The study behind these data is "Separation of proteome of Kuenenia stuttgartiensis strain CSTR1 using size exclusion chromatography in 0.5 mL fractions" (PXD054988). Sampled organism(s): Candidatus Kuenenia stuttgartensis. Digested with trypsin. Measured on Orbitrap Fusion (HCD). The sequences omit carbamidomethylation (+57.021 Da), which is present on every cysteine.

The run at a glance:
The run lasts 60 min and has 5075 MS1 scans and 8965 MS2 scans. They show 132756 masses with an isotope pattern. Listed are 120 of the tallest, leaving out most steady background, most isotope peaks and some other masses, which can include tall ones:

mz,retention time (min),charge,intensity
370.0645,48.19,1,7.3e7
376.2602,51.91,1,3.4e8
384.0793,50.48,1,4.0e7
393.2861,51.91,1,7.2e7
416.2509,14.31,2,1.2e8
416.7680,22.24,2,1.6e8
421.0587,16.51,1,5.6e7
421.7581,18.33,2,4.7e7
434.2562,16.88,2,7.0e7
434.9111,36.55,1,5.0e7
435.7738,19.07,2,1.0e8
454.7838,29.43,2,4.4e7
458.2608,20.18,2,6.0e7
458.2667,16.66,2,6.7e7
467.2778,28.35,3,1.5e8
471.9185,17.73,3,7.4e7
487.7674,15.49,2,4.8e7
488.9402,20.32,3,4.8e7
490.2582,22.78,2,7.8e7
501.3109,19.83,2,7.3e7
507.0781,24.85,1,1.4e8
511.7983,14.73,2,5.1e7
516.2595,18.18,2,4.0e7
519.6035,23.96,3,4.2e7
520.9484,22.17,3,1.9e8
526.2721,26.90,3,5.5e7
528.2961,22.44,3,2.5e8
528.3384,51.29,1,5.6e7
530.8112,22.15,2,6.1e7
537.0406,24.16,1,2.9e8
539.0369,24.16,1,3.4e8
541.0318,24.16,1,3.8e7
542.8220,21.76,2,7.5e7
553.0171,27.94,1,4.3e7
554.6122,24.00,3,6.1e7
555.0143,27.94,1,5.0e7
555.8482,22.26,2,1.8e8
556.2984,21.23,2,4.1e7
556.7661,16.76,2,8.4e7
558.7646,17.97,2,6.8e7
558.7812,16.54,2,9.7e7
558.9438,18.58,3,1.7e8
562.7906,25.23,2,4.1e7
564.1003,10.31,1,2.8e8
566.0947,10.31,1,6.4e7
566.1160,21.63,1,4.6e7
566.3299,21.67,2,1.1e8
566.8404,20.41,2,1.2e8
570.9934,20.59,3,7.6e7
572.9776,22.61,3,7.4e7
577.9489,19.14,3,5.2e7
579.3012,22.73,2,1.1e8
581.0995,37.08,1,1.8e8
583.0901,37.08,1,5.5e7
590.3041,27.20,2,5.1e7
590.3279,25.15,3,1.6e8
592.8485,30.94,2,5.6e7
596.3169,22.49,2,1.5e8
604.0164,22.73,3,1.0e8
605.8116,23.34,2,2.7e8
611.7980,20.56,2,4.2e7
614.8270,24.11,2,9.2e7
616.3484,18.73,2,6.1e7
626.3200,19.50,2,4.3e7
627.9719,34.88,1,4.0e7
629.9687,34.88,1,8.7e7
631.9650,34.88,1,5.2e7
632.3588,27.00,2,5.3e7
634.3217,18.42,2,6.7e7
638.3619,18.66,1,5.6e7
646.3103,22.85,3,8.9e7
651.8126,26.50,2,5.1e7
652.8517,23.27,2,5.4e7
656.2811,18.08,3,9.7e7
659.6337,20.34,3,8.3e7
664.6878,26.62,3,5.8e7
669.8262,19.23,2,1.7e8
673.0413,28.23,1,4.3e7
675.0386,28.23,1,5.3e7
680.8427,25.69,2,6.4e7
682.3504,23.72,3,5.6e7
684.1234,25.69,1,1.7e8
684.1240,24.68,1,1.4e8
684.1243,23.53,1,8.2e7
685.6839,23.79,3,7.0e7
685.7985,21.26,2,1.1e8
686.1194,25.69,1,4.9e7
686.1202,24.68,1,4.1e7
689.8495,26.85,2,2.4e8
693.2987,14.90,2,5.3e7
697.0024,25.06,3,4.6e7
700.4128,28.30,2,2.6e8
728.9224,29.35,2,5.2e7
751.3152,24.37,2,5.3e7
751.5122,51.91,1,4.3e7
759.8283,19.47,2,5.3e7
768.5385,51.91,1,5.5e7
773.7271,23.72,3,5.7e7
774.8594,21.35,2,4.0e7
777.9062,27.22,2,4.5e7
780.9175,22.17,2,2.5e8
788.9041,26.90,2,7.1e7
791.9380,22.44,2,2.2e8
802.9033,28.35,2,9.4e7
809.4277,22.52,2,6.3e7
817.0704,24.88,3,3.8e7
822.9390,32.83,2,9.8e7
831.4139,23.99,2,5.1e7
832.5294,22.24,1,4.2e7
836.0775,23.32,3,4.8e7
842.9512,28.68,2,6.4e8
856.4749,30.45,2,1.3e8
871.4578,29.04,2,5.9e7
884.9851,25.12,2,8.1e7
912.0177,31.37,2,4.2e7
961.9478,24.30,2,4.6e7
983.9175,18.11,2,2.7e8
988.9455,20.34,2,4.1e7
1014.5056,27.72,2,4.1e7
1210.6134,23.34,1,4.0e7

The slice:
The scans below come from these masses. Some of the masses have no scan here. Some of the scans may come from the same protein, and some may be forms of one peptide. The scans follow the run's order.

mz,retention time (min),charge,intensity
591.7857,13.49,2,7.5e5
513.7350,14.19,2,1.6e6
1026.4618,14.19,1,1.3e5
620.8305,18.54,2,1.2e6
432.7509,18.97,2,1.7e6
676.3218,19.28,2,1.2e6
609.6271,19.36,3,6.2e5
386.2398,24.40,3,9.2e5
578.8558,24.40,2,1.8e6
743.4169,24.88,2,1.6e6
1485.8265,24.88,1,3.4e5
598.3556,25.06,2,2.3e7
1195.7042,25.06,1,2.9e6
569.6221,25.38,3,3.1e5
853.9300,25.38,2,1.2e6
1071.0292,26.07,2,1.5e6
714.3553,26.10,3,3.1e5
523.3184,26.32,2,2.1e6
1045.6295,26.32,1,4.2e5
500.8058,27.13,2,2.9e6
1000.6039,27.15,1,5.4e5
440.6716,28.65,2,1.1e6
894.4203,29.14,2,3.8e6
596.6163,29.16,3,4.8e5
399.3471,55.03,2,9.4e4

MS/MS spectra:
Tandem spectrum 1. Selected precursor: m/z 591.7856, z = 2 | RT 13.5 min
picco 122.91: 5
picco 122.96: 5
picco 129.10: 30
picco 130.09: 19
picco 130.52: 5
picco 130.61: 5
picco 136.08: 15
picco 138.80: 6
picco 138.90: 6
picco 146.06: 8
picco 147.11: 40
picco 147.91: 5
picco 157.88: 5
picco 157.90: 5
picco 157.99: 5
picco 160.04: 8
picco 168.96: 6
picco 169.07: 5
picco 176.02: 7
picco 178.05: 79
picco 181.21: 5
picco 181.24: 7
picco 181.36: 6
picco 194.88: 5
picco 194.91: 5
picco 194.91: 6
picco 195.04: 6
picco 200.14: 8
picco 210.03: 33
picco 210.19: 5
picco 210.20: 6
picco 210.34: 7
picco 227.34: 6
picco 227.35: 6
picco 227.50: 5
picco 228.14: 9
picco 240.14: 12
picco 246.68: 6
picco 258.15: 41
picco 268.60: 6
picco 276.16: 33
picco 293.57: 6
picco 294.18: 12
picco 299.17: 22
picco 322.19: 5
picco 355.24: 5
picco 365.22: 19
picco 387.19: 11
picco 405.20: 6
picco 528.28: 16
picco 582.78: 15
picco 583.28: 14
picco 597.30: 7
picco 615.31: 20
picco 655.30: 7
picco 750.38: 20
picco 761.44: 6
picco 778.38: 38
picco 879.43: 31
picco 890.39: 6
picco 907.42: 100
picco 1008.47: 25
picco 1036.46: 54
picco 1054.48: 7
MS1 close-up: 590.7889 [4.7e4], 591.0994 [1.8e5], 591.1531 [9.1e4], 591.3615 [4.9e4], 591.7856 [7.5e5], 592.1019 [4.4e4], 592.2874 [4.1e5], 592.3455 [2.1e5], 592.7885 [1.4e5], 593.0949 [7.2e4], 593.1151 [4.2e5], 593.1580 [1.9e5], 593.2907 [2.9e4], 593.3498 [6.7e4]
Peak annotations: y1 = 147.11, y2 = 276.16, y3 = 405.20, y5 = 655.30, b4 = 528.28, b5 = 615.31, b6 = 778.38, b7 = 907.42, b8 = 1036.46, y1-H2O = 129.10, y1-NH3 = 130.09, y2-H2O = 258.15, y3-H2O = 387.19, b5-H2O = 597.30, b7-NH3 = 890.39, a6 = 750.38, a7 = 879.43, a8 = 1008.47, p-H2O^2+ = 582.78, p-NH3^2+ = 583.28, imm(Y) = 136.08
Best candidate: REIESYEEK (prob. 0.99)

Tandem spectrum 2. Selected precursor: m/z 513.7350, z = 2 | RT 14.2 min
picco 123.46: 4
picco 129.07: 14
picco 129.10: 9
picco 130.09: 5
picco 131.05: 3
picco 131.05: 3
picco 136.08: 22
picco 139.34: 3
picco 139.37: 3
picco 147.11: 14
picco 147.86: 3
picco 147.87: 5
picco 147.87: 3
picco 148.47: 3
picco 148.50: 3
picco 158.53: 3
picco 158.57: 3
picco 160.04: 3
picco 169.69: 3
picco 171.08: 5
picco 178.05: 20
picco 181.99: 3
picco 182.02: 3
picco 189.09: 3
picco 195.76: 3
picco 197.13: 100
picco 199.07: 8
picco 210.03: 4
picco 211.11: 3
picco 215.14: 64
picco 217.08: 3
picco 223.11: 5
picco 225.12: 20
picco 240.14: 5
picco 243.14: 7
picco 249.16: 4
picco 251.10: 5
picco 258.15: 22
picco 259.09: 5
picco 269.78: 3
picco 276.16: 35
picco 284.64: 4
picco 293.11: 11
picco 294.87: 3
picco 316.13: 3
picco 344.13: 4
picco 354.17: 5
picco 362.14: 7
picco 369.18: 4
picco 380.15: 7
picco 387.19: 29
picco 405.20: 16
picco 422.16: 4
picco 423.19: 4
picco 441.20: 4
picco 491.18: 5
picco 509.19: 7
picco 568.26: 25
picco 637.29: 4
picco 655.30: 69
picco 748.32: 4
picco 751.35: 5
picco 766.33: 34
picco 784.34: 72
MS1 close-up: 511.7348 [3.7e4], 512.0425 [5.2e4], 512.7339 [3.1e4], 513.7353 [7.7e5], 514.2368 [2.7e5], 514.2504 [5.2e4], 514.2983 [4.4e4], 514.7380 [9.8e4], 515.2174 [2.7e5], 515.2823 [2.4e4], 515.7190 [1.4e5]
Relative to scan 1, this peptide measures about 156.10 Da lighter. Recurring here: scan 1's y1, y2, y3 and y5.
Peak annotations: y1 = 147.11, y2 = 276.16, y3 = 405.20, y4 = 568.26, y4^2+ = 284.64, y5 = 655.30, y6 = 784.34, b2 = 243.14, y1-H2O = 129.10, y1-NH3 = 130.09, y2-H2O = 258.15, y3-H2O = 387.19, y5-H2O = 637.29, y6-H2O = 766.33, b2-H2O = 225.12, b3-H2O = 354.17, b4-H2O = 441.20, a2 = 215.14, internal ES-CO = 189.09, internal ES-H2O = 199.07, internal ES = 217.08, internal SY-CO = 223.11, internal SY = 251.10, internal EE = 259.09, internal YE = 293.11, internal ESY-H2O = 362.14, internal ESY = 380.15, internal YEE = 422.16, internal ESYE = 509.19, imm(Y) = 136.08
Best candidate: EIESYEEK (prob. 0.99)

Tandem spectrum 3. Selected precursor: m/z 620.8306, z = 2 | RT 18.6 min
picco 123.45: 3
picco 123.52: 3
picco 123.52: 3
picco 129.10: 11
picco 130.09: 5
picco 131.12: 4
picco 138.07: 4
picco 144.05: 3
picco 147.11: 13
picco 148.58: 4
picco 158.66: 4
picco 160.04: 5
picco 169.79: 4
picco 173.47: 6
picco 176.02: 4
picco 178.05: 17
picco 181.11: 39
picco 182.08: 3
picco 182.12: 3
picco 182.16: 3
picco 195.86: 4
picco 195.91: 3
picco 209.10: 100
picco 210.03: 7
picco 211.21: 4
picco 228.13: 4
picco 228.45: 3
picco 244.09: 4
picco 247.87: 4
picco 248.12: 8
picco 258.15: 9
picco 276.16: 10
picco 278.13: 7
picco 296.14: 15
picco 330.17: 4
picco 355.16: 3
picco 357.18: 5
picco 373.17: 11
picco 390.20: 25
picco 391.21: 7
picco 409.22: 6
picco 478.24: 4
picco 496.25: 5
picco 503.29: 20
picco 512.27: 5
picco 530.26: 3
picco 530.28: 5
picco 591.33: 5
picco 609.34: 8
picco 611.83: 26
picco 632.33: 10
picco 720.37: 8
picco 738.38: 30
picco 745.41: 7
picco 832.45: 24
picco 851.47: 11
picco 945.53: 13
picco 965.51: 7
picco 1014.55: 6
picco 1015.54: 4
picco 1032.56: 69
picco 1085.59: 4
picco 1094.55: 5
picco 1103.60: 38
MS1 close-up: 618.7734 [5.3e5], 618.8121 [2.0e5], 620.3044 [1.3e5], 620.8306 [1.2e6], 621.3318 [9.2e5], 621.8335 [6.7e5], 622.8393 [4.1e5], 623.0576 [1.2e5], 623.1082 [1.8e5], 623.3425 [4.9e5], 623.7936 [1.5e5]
Peak annotations: y1 = 147.11, y2 = 276.16, y3 = 390.20, y4 = 503.29, y5 = 632.33, y6 = 745.41, y7 = 832.45, y8 = 945.53, y9 = 1032.56, y10 = 1103.60, b2 = 209.10, b3 = 296.14, b4 = 409.22, b5 = 496.25, b6 = 609.34, b7 = 738.38, b8 = 851.47, b9 = 965.51, b10 = 1094.55, y1-H2O = 129.10, y1-NH3 = 130.09, y2-H2O = 258.15, y3-NH3 = 373.17, y9-H2O = 1014.55, y9-NH3 = 1015.54, y10-H2O = 1085.59, b3-H2O = 278.13, b4-H2O = 391.21, b5-H2O = 478.24, b6-H2O = 591.33, b7-H2O = 720.37, a2 = 181.11, p-H2O^2+ = 611.83, internal IN = 228.13, internal NE = 244.09, internal SLE = 330.17, internal EIN = 357.18
Best candidate: HASISLEINEK (prob. 0.99)

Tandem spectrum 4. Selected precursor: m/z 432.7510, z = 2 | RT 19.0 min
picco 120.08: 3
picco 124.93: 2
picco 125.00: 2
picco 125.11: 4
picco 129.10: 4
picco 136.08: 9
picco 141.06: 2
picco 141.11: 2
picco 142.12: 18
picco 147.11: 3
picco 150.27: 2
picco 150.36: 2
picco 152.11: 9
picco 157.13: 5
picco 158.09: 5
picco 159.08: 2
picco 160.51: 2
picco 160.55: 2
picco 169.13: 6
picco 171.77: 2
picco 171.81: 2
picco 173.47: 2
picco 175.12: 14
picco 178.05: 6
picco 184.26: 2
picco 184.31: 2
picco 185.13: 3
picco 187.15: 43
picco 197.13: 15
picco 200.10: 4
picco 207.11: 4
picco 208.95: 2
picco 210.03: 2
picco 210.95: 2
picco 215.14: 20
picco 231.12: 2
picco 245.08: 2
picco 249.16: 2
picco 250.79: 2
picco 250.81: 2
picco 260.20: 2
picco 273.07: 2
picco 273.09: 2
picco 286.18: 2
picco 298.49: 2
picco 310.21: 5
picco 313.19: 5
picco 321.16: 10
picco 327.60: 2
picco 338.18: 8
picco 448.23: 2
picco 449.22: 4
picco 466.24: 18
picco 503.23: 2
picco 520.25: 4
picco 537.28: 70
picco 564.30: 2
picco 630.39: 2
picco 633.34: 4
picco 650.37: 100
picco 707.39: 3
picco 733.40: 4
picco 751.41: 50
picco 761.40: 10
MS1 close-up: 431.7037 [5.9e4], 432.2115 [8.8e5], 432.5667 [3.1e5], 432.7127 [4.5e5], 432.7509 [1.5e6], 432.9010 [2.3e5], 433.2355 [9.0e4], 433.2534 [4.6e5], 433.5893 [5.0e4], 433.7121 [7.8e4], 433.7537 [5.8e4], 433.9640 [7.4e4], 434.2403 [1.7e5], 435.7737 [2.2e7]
Peak annotations: y1 = 175.12, y2 = 338.18, y3 = 466.24, y4 = 537.28, y5 = 650.37, y6 = 751.41, b2 = 215.14, y1-NH3 = 158.09, y2-NH3 = 321.16, y3-H2O = 448.23, y3-NH3 = 449.22, y4-NH3 = 520.25, y5-NH3 = 633.34, y6-H2O = 733.40, b2-H2O = 197.13, b3-H2O = 310.21, a2 = 187.15, internal LA-CO = 157.13, internal LA = 185.13, internal AQ = 200.10, internal TLA = 286.18, internal LAQ = 313.19, imm(Y) = 136.08
Best candidate: LTLAQYR (prob. 0.99)

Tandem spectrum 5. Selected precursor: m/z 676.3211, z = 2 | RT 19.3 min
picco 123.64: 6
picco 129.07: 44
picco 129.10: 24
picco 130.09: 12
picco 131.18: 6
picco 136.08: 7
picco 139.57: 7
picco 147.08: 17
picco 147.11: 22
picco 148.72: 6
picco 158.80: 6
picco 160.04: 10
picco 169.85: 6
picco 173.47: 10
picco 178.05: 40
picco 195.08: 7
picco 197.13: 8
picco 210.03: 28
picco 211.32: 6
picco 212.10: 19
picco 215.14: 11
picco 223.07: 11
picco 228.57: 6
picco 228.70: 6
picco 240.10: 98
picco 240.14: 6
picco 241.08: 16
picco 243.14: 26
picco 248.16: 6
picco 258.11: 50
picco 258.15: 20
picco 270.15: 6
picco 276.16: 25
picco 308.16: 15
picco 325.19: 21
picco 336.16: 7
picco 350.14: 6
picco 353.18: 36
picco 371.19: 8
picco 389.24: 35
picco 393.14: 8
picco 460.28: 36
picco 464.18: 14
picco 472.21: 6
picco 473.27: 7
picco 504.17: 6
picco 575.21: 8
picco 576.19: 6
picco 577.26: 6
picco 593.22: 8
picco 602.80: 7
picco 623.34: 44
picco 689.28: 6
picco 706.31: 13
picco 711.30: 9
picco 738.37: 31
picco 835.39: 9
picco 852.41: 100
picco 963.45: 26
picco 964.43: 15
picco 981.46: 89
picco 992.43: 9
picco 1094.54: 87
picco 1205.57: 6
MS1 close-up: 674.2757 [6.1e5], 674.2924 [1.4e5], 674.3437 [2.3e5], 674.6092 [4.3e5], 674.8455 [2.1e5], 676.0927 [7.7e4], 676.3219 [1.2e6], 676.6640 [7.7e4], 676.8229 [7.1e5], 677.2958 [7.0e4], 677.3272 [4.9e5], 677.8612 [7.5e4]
Peak annotations: y1 = 147.11, y2 = 276.16, y3 = 389.24, y4 = 460.28, y5 = 623.34, y6 = 738.37, y7 = 852.41, y8 = 981.46, y9 = 1094.54, b2 = 258.11, b3 = 371.19, y1-H2O = 129.10, y1-NH3 = 130.09, y2-H2O = 258.15, y7-NH3 = 835.39, y8-H2O = 963.45, y8-NH3 = 964.43, y10-NH3 = 1205.57, y10-H2O^2+ = 602.80, b2-H2O = 240.10, b2-NH3 = 241.08, b3-H2O = 353.18, b6-H2O = 711.30, internal LE-CO = 215.14, internal LE = 243.14, internal DYA = 350.14, internal NDY = 393.14, internal NDYA = 464.18, internal LEND = 472.21, imm(Y) = 136.08
Best candidate: EQLENDYALEK (prob. 0.99)

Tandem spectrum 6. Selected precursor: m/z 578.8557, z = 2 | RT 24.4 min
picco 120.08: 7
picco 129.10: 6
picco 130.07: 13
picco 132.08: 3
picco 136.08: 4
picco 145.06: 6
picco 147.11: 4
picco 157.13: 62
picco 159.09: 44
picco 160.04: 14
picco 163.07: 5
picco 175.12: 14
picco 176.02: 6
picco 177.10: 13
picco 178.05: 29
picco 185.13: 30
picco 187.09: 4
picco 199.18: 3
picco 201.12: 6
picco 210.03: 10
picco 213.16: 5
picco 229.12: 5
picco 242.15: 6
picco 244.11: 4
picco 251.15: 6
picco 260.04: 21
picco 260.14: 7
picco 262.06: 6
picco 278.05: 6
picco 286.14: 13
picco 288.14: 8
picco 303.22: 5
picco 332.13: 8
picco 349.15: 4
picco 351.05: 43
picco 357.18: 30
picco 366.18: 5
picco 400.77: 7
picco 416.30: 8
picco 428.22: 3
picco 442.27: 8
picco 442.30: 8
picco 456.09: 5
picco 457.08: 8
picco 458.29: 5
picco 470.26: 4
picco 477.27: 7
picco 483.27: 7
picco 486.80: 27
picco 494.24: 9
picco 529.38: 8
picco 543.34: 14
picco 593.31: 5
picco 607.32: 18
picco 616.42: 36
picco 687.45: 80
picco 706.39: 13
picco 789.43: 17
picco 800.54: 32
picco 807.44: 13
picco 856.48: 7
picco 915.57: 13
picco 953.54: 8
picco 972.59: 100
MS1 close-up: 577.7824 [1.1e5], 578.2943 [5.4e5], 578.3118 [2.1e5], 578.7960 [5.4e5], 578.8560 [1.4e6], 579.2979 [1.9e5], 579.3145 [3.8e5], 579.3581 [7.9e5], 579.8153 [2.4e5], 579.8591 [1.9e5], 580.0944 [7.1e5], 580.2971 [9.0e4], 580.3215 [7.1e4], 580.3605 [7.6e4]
Peak annotations: y1 = 175.12, y2 = 303.22, y3 = 416.30, y4 = 529.38, y5 = 616.42, y6 = 687.45, y7 = 800.54, y7^2+ = 400.77, y8 = 915.57, y8^2+ = 458.29, y9 = 972.59, y9^2+ = 486.80, y10^2+ = 543.34, b2 = 185.13, b3 = 242.15, b4 = 357.18, b5 = 470.26, a2 = 157.13, a5 = 442.27, internal SI = 201.12, internal DI = 229.12, internal LGD = 286.14, internal SIIK = 442.30
Best candidate: ALGDIASIIKR (prob. 0.99)

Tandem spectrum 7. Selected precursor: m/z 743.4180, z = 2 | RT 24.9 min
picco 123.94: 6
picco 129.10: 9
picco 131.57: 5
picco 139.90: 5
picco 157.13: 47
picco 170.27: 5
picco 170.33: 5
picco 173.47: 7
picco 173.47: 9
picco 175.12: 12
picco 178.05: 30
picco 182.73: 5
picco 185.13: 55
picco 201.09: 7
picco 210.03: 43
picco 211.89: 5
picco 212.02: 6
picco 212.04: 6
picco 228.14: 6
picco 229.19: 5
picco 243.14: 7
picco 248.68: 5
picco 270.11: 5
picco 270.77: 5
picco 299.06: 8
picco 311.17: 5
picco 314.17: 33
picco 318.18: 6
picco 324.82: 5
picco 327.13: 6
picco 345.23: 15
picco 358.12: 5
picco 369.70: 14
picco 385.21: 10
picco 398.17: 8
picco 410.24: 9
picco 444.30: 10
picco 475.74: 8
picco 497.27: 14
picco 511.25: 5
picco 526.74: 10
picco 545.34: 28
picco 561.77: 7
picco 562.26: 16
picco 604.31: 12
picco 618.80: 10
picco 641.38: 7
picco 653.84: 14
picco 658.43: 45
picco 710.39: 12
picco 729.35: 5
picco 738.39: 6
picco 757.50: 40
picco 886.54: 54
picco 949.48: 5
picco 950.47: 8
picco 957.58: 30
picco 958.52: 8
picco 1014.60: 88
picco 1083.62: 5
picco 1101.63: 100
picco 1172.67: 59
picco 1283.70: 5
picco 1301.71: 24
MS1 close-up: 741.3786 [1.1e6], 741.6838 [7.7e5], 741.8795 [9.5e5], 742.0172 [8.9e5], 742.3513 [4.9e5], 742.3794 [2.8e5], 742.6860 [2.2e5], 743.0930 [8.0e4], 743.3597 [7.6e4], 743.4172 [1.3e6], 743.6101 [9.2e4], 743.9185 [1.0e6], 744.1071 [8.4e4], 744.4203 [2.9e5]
Peak annotations: y1 = 175.12, y3 = 345.23, y4 = 444.30, y5 = 545.34, y6 = 658.43, y7 = 757.50, y8 = 886.54, y9 = 957.58, y10 = 1014.60, y11 = 1101.63, y12 = 1172.67, y13 = 1301.71, b2 = 185.13, b3 = 314.17, b4 = 385.21, b8 = 729.35, y11-H2O = 1083.62, y13-H2O = 1283.70, b6-H2O = 511.25, a2 = 157.13, internal EA = 201.09, internal LE = 243.14
Best candidate: ALEASGAEVITVAVR (prob. 0.99)

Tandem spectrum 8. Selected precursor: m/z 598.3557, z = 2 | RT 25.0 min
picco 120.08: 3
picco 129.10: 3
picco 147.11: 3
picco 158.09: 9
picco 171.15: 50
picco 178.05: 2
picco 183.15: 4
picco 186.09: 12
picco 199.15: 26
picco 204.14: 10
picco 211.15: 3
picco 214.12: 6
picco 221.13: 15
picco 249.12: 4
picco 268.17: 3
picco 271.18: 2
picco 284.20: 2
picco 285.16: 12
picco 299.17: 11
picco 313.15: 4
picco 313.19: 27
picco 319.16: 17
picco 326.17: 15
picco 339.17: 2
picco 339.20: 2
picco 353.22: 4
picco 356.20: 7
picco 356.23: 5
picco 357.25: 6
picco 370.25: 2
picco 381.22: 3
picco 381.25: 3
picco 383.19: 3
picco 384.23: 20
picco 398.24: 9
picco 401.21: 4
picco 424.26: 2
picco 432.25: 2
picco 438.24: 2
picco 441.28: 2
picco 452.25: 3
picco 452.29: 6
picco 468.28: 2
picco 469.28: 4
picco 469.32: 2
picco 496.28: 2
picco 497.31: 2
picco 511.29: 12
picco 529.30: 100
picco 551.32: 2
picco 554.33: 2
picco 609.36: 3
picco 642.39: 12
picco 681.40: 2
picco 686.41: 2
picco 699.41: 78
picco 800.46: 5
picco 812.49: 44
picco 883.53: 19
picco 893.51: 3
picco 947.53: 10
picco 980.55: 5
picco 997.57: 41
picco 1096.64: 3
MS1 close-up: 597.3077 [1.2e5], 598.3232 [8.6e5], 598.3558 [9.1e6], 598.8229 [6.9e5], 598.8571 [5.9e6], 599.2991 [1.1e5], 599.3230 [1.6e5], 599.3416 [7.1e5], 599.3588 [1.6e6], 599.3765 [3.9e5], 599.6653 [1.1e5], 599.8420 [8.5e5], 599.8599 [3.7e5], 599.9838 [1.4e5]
Peak annotations: y1 = 147.11, y2 = 204.14, y3 = 319.16, y4 = 432.25, y5 = 529.30, y6 = 642.39, y7 = 699.41, y8 = 812.49, y9 = 883.53, y10 = 997.57, y11 = 1096.64, b2 = 199.15, b3 = 313.19, b4 = 384.23, b5 = 497.31, b6 = 554.33, y1-H2O = 129.10, y5-H2O = 511.29, y7-H2O = 681.40, y10-NH3 = 980.55, a2 = 171.15, a4 = 356.23, a5 = 469.32, internal NA-CO = 158.09, internal LP-CO = 183.15, internal NA = 186.09, internal LP = 211.15, internal VN = 214.12, internal GLP = 268.17, internal LGL = 284.20, internal VNA = 285.16, internal NAL = 299.17, internal PID = 326.17, internal NALG = 356.20, internal LGLP = 381.25, internal PIDG = 383.19, internal VNAL = 398.24
Best candidate: VVNALGLPIDGK (prob. 0.99)
Likely interfering peptide: TFFNTVEPIK, charge 2, m/z 598.32; its peaks: b2 = 249.12, y3 = 357.25, y6 = 686.41, y7 = 800.46, y8 = 947.53

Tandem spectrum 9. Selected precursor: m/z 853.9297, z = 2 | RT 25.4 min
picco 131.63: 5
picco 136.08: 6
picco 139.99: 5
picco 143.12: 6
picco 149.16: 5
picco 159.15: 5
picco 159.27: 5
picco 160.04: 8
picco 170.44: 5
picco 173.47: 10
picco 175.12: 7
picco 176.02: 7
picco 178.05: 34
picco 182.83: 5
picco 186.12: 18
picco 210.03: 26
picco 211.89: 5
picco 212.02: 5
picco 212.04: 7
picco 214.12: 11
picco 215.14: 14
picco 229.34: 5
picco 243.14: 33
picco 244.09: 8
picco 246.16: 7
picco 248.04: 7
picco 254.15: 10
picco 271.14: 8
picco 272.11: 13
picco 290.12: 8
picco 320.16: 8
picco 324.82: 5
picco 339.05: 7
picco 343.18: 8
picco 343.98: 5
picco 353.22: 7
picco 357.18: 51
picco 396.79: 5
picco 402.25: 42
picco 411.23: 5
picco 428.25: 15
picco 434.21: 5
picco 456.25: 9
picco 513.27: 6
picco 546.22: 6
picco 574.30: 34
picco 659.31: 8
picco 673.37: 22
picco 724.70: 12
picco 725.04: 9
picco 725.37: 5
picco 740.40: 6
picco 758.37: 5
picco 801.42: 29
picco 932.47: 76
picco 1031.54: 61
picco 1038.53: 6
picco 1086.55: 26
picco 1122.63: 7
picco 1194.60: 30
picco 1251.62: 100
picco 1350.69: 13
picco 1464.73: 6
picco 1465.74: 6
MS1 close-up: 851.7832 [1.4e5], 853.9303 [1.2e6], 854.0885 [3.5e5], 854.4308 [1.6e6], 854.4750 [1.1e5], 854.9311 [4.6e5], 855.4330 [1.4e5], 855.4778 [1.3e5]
Peak annotations: y1 = 175.12, y2 = 246.16, y4 = 402.25, y6 = 574.30, y7 = 673.37, y8 = 801.42, y9 = 932.47, y10 = 1031.54, y11 = 1194.60, y12 = 1251.62, y13 = 1350.69, y14 = 1464.73, b2 = 243.14, b3 = 357.18, b4 = 456.25, b5 = 513.27, b6-NH3 = 659.31, b7-NH3 = 758.37, a2 = 215.14, a4 = 428.25, internal NV-CO = 186.12, internal NV = 214.12, internal EN = 244.09, internal NVG = 271.14, internal VGY = 320.16, internal NVGY = 434.21, imm(Y) = 136.08, y14 isotope = 1465.74
Best candidate: LENVGYVMQVGDGVAR (prob. 0.99)

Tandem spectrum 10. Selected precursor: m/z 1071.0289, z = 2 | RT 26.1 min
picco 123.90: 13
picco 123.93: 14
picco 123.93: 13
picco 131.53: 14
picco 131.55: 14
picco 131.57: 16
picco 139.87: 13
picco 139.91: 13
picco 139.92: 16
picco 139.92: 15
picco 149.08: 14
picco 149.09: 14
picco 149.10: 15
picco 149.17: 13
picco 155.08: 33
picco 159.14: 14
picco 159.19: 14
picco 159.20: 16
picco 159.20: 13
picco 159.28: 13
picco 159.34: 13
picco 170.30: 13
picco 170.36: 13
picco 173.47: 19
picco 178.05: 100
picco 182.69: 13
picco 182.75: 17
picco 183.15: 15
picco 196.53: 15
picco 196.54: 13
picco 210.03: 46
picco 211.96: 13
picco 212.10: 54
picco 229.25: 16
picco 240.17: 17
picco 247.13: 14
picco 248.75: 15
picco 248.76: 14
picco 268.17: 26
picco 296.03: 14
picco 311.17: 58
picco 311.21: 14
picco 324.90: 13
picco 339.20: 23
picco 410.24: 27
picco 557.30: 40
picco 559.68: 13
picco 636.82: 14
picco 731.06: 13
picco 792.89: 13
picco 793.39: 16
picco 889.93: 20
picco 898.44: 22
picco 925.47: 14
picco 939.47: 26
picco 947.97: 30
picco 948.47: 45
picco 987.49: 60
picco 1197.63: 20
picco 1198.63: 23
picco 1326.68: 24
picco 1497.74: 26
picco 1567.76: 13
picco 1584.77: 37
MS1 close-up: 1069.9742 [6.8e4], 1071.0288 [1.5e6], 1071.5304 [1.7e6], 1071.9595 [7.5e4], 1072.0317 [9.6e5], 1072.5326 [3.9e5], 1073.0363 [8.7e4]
Peak annotations: y2 = 247.13, y5 = 557.30, b2 = 155.08, b3 = 268.17, b4 = 339.20, b9 = 987.49, b11 = 1197.63, b12 = 1326.68, b14 = 1497.74, b15 = 1584.77, b15^2+ = 792.89, b17^2+ = 898.44, b18^2+ = 947.97, b15-NH3 = 1567.76, b17-NH3^2+ = 889.93, b18-NH3^2+ = 939.47, a3 = 240.17, a4 = 311.21, internal PNV = 311.17, internal PNVV = 410.24, b15^2+ isotope = 793.39, b18^2+ isotope = 948.47, b11 isotope = 1198.63
Best candidate: GPIATDEFRPIEGNSPNVVE (prob. 0.99)

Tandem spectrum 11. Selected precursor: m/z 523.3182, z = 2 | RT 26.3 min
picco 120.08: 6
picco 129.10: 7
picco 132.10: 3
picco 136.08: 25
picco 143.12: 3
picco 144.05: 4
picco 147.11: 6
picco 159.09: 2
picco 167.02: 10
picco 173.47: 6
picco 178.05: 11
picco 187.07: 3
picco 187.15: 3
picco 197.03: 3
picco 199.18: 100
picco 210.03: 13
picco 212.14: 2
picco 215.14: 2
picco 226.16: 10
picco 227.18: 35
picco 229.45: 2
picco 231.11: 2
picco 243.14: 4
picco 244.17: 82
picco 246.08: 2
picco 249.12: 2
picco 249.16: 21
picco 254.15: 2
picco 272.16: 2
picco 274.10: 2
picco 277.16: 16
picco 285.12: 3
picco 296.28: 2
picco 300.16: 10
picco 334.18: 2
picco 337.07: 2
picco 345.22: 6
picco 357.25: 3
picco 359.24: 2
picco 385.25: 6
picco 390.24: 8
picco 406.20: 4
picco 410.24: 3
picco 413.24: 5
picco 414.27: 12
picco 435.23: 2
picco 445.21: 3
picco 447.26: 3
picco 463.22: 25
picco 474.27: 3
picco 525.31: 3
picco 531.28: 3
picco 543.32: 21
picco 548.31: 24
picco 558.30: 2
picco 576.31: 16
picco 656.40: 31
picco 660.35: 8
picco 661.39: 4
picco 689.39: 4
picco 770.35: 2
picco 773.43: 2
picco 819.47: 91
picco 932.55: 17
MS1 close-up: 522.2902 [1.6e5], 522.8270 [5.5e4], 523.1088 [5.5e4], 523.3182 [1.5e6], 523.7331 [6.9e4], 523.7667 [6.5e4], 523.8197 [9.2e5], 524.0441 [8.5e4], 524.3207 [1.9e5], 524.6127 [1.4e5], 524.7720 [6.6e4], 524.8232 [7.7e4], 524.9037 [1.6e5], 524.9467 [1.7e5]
Peak annotations: y1 = 147.11, y2 = 244.17, y3 = 357.25, y4 = 414.27, y5 = 543.32, y5^2+ = 272.16, y6 = 656.40, y7 = 819.47, y7^2+ = 410.24, y8 = 932.55, b2 = 227.18, b3 = 390.24, b6 = 689.39, y1-H2O = 129.10, y2-H2O = 226.16, y5-H2O = 525.31, a2 = 199.18, a6 = 661.39, internal EG = 187.07, internal LE-CO = 215.14, internal LE = 243.14, internal LY-CO = 249.16, internal LY = 277.16, internal LEG = 300.16, internal YLE = 406.20, internal LEGI = 413.24, internal YLEG = 463.22, imm(Y) = 136.08
Best candidate: LLYLEGIPK (prob. 0.99)

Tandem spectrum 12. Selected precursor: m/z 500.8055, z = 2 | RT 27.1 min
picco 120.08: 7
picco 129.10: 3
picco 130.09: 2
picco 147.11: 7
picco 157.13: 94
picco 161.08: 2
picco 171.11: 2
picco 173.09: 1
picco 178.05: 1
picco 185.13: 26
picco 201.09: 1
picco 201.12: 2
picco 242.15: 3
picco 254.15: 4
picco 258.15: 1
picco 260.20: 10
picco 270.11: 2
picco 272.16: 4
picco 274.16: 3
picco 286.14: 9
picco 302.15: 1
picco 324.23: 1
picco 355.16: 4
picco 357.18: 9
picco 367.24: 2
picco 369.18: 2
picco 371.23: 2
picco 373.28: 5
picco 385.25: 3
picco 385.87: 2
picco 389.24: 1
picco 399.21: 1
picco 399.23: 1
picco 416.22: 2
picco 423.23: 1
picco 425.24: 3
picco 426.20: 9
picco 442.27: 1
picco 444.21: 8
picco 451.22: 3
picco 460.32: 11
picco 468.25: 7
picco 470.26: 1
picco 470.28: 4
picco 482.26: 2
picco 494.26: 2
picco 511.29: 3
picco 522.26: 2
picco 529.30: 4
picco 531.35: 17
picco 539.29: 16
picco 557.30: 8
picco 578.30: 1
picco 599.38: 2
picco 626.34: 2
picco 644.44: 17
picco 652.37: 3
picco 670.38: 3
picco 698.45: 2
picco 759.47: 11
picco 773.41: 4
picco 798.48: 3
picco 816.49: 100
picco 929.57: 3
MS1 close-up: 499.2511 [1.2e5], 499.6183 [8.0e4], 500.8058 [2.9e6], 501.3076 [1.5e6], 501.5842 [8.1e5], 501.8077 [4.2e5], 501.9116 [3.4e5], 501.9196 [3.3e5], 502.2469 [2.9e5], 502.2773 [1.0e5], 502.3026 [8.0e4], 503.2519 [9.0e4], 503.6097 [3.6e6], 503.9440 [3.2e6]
Relative to scan 6, the neutral mass is about 156.10 Da lighter. Recurring here: that scan's b2, b3, b4 and b5. Shifted by that mass: that scan's y2 to 147.11 (y1 here), y3 to 260.20 (y2 here), y4 to 373.28 (y3 here), y5 to 460.32 (y4 here), y6 to 531.35 (y5 here).
Peak annotations: y1 = 147.11, y2 = 260.20, y3 = 373.28, y4 = 460.32, y5 = 531.35, y6 = 644.44, y7 = 759.47, y8 = 816.49, y9 = 929.57, b2 = 185.13, b3 = 242.15, b4 = 357.18, b5 = 470.26, y1-H2O = 129.10, y1-NH3 = 130.09, y7-H2O^2+ = 371.23, y8-H2O = 798.48, a2 = 157.13, a5 = 442.27, internal LG = 171.11, internal SI = 201.12, internal IAS-H2O = 254.15, internal IAS = 272.16, internal LGD = 286.14, internal IASI = 385.25, internal LGDI = 399.23
Best candidate: ALGDIASIIK (prob. 0.99)

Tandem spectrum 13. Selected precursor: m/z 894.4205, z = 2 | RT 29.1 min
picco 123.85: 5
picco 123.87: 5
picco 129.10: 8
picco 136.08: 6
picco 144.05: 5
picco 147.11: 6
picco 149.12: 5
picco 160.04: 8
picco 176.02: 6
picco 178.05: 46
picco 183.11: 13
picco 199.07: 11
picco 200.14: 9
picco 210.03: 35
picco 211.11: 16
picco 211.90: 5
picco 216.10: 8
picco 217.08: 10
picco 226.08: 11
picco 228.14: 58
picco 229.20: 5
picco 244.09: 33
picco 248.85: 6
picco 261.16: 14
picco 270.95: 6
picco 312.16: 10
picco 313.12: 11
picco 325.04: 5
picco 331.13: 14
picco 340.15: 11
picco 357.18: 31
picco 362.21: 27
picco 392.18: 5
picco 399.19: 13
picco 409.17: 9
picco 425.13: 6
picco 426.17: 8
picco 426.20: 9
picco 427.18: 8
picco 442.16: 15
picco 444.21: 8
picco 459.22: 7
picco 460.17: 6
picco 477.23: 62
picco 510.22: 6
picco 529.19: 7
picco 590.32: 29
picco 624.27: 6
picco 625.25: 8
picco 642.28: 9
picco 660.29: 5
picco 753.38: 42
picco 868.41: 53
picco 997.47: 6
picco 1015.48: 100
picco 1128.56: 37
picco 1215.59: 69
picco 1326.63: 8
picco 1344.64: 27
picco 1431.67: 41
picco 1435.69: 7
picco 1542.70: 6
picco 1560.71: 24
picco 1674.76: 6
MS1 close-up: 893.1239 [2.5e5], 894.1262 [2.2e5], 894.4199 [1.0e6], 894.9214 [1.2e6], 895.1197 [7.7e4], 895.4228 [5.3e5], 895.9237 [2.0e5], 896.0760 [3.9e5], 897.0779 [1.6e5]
Peak annotations: y1 = 147.11, y2 = 261.16, y3 = 362.21, y4 = 477.23, y5 = 590.32, y6 = 753.38, y7 = 868.41, y8 = 1015.48, y9 = 1128.56, y10 = 1215.59, y11 = 1344.64, y12 = 1431.67, y13 = 1560.71, y14 = 1674.76, b2 = 228.14, b3 = 357.18, b4 = 444.21, b6 = 660.29, y1-H2O = 129.10, y4-H2O = 459.22, y8-H2O = 997.47, y11-H2O = 1326.63, y13-H2O = 1542.70, b2-NH3 = 211.11, b3-NH3 = 340.15, b4-H2O = 426.20, b4-NH3 = 427.18, b6-H2O = 642.28, a2 = 200.14, internal ES-H2O = 199.07, internal TN = 216.10, internal ES = 217.08, internal NE-H2O = 226.08, internal NE = 244.09, internal NES-H2O = 313.12, internal NES = 331.13, internal DYI = 392.18, internal FDY = 426.17, internal NESE = 460.17, imm(Y) = 136.08
Best candidate: INESESLFDYIDTNK (prob. 0.99)

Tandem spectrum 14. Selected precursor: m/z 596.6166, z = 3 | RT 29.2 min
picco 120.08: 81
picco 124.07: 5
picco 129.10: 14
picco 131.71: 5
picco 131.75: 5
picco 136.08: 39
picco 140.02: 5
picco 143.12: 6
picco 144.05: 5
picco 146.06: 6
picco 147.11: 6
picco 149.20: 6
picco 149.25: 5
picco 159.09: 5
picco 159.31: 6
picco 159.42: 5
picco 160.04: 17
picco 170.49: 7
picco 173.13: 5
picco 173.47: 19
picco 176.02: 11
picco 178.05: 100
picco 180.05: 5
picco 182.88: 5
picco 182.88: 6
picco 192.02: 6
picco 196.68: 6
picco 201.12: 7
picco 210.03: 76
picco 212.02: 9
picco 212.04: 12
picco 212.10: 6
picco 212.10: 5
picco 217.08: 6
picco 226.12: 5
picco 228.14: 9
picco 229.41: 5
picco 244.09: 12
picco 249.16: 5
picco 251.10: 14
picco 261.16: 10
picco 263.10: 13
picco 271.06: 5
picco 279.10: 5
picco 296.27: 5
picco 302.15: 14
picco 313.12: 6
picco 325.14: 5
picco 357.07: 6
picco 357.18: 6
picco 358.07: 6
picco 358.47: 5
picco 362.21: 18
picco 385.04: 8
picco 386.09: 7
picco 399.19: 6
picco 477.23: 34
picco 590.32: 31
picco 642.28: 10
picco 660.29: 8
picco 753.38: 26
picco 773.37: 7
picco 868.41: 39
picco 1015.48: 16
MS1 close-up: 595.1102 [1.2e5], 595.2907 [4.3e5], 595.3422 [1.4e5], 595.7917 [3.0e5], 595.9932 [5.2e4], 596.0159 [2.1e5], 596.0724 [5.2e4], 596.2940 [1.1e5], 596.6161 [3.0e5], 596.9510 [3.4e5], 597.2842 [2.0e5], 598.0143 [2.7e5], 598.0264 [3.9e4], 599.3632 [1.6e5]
The same neutral mass as scan 13, at another charge and at about the same time. Shared peaks include that scan's y1, y2, y3, y4, y5, y6, y7 and y8.
Peak annotations: y1 = 147.11, y2 = 261.16, y3 = 362.21, y4 = 477.23, y5 = 590.32, y6 = 753.38, y7 = 868.41, y8 = 1015.48, b2 = 228.14, b3 = 357.18, b6 = 660.29, b7 = 773.37, y1-H2O = 129.10, b6-H2O = 642.28, imm(F) = 120.08, imm(Y) = 136.08
Best candidate: INESESLFDYIDTNK (prob. 0.99)

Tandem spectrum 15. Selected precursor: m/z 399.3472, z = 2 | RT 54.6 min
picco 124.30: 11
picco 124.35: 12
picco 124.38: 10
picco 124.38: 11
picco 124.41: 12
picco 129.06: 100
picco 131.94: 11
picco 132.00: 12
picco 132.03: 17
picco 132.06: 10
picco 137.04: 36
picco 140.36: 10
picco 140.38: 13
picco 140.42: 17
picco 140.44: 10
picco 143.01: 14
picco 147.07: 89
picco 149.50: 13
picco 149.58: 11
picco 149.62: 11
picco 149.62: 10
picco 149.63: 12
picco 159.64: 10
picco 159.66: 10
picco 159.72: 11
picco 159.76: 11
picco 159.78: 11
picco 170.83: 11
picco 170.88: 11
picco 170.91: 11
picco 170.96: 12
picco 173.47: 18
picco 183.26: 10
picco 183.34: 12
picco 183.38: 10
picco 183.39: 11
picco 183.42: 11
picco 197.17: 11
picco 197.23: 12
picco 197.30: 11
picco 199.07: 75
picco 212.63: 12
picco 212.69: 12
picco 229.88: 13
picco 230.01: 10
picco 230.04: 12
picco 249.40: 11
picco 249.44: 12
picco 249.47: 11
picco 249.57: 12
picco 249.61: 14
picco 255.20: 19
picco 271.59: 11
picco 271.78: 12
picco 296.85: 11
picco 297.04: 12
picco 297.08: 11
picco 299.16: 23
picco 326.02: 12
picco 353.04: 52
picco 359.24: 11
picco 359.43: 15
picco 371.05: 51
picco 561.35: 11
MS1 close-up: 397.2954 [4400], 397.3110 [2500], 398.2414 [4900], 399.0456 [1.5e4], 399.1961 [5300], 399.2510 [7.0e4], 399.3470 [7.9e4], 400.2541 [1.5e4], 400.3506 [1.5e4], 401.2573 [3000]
Peak annotations: nothing assigned
Best candidate: no confident match

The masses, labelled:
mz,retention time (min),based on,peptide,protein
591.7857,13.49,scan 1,REIESYEEK,atpA
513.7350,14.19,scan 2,EIESYEEK,atpA
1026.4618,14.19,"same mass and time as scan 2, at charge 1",EIESYEEK,atpA
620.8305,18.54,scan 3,HASISLEINEK,atpA
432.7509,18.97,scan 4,LTLAQYR,atpA
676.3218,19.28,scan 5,EQLENDYALEK,bfr
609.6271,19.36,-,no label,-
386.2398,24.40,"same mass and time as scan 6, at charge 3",ALGDIASIIKR,atpA
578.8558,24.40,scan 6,ALGDIASIIKR,atpA
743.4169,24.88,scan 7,ALEASGAEVITVAVR,thiG
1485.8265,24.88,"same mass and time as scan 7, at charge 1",ALEASGAEVITVAVR,thiG
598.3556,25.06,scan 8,VVNALGLPIDGK,atpA
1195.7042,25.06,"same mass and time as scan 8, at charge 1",VVNALGLPIDGK,atpA
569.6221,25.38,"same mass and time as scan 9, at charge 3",LENVGYVMQVGDGVAR,atpA
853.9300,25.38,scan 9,LENVGYVMQVGDGVAR,atpA
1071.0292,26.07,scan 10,GPIATDEFRPIEGNSPNVVE,atpA
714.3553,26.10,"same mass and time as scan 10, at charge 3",GPIATDEFRPIEGNSPNVVE,atpA
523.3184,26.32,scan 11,LLYLEGIPK,bfr
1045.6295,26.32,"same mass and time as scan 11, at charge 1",LLYLEGIPK,bfr
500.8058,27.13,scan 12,ALGDIASIIK,atpA
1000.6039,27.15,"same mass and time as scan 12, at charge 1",ALGDIASIIK,atpA
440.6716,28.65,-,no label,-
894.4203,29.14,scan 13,INESESLFDYIDTNK,thiG
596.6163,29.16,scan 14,INESESLFDYIDTNK,thiG
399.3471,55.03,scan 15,no label,-

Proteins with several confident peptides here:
- Scans 1, 2, 3, 4, 6, 8, 9, 10 and 12: 9 peptides of ATP synthase subunit alpha (atpA, Q1Q3H2, Kuenenia stuttgartiensis). These scans cover residues 4-22, 25-40, 107-138, 384-390 and 468-478 of its 504 residues.
- Scans 5 and 11: 2 peptides of Bacterioferritin (bfr, Q1Q5F8, Kuenenia stuttgartiensis). These scans cover residues 62-70 and 84-94 of its 158 residues.
- Scans 7, 13 and 14: 2 peptides of Thiazole synthase (thiG, A0A6G7GXW0, Kuenenia stuttgartiensis). These scans cover residues 51-65 and 69-83 of its 272 residues.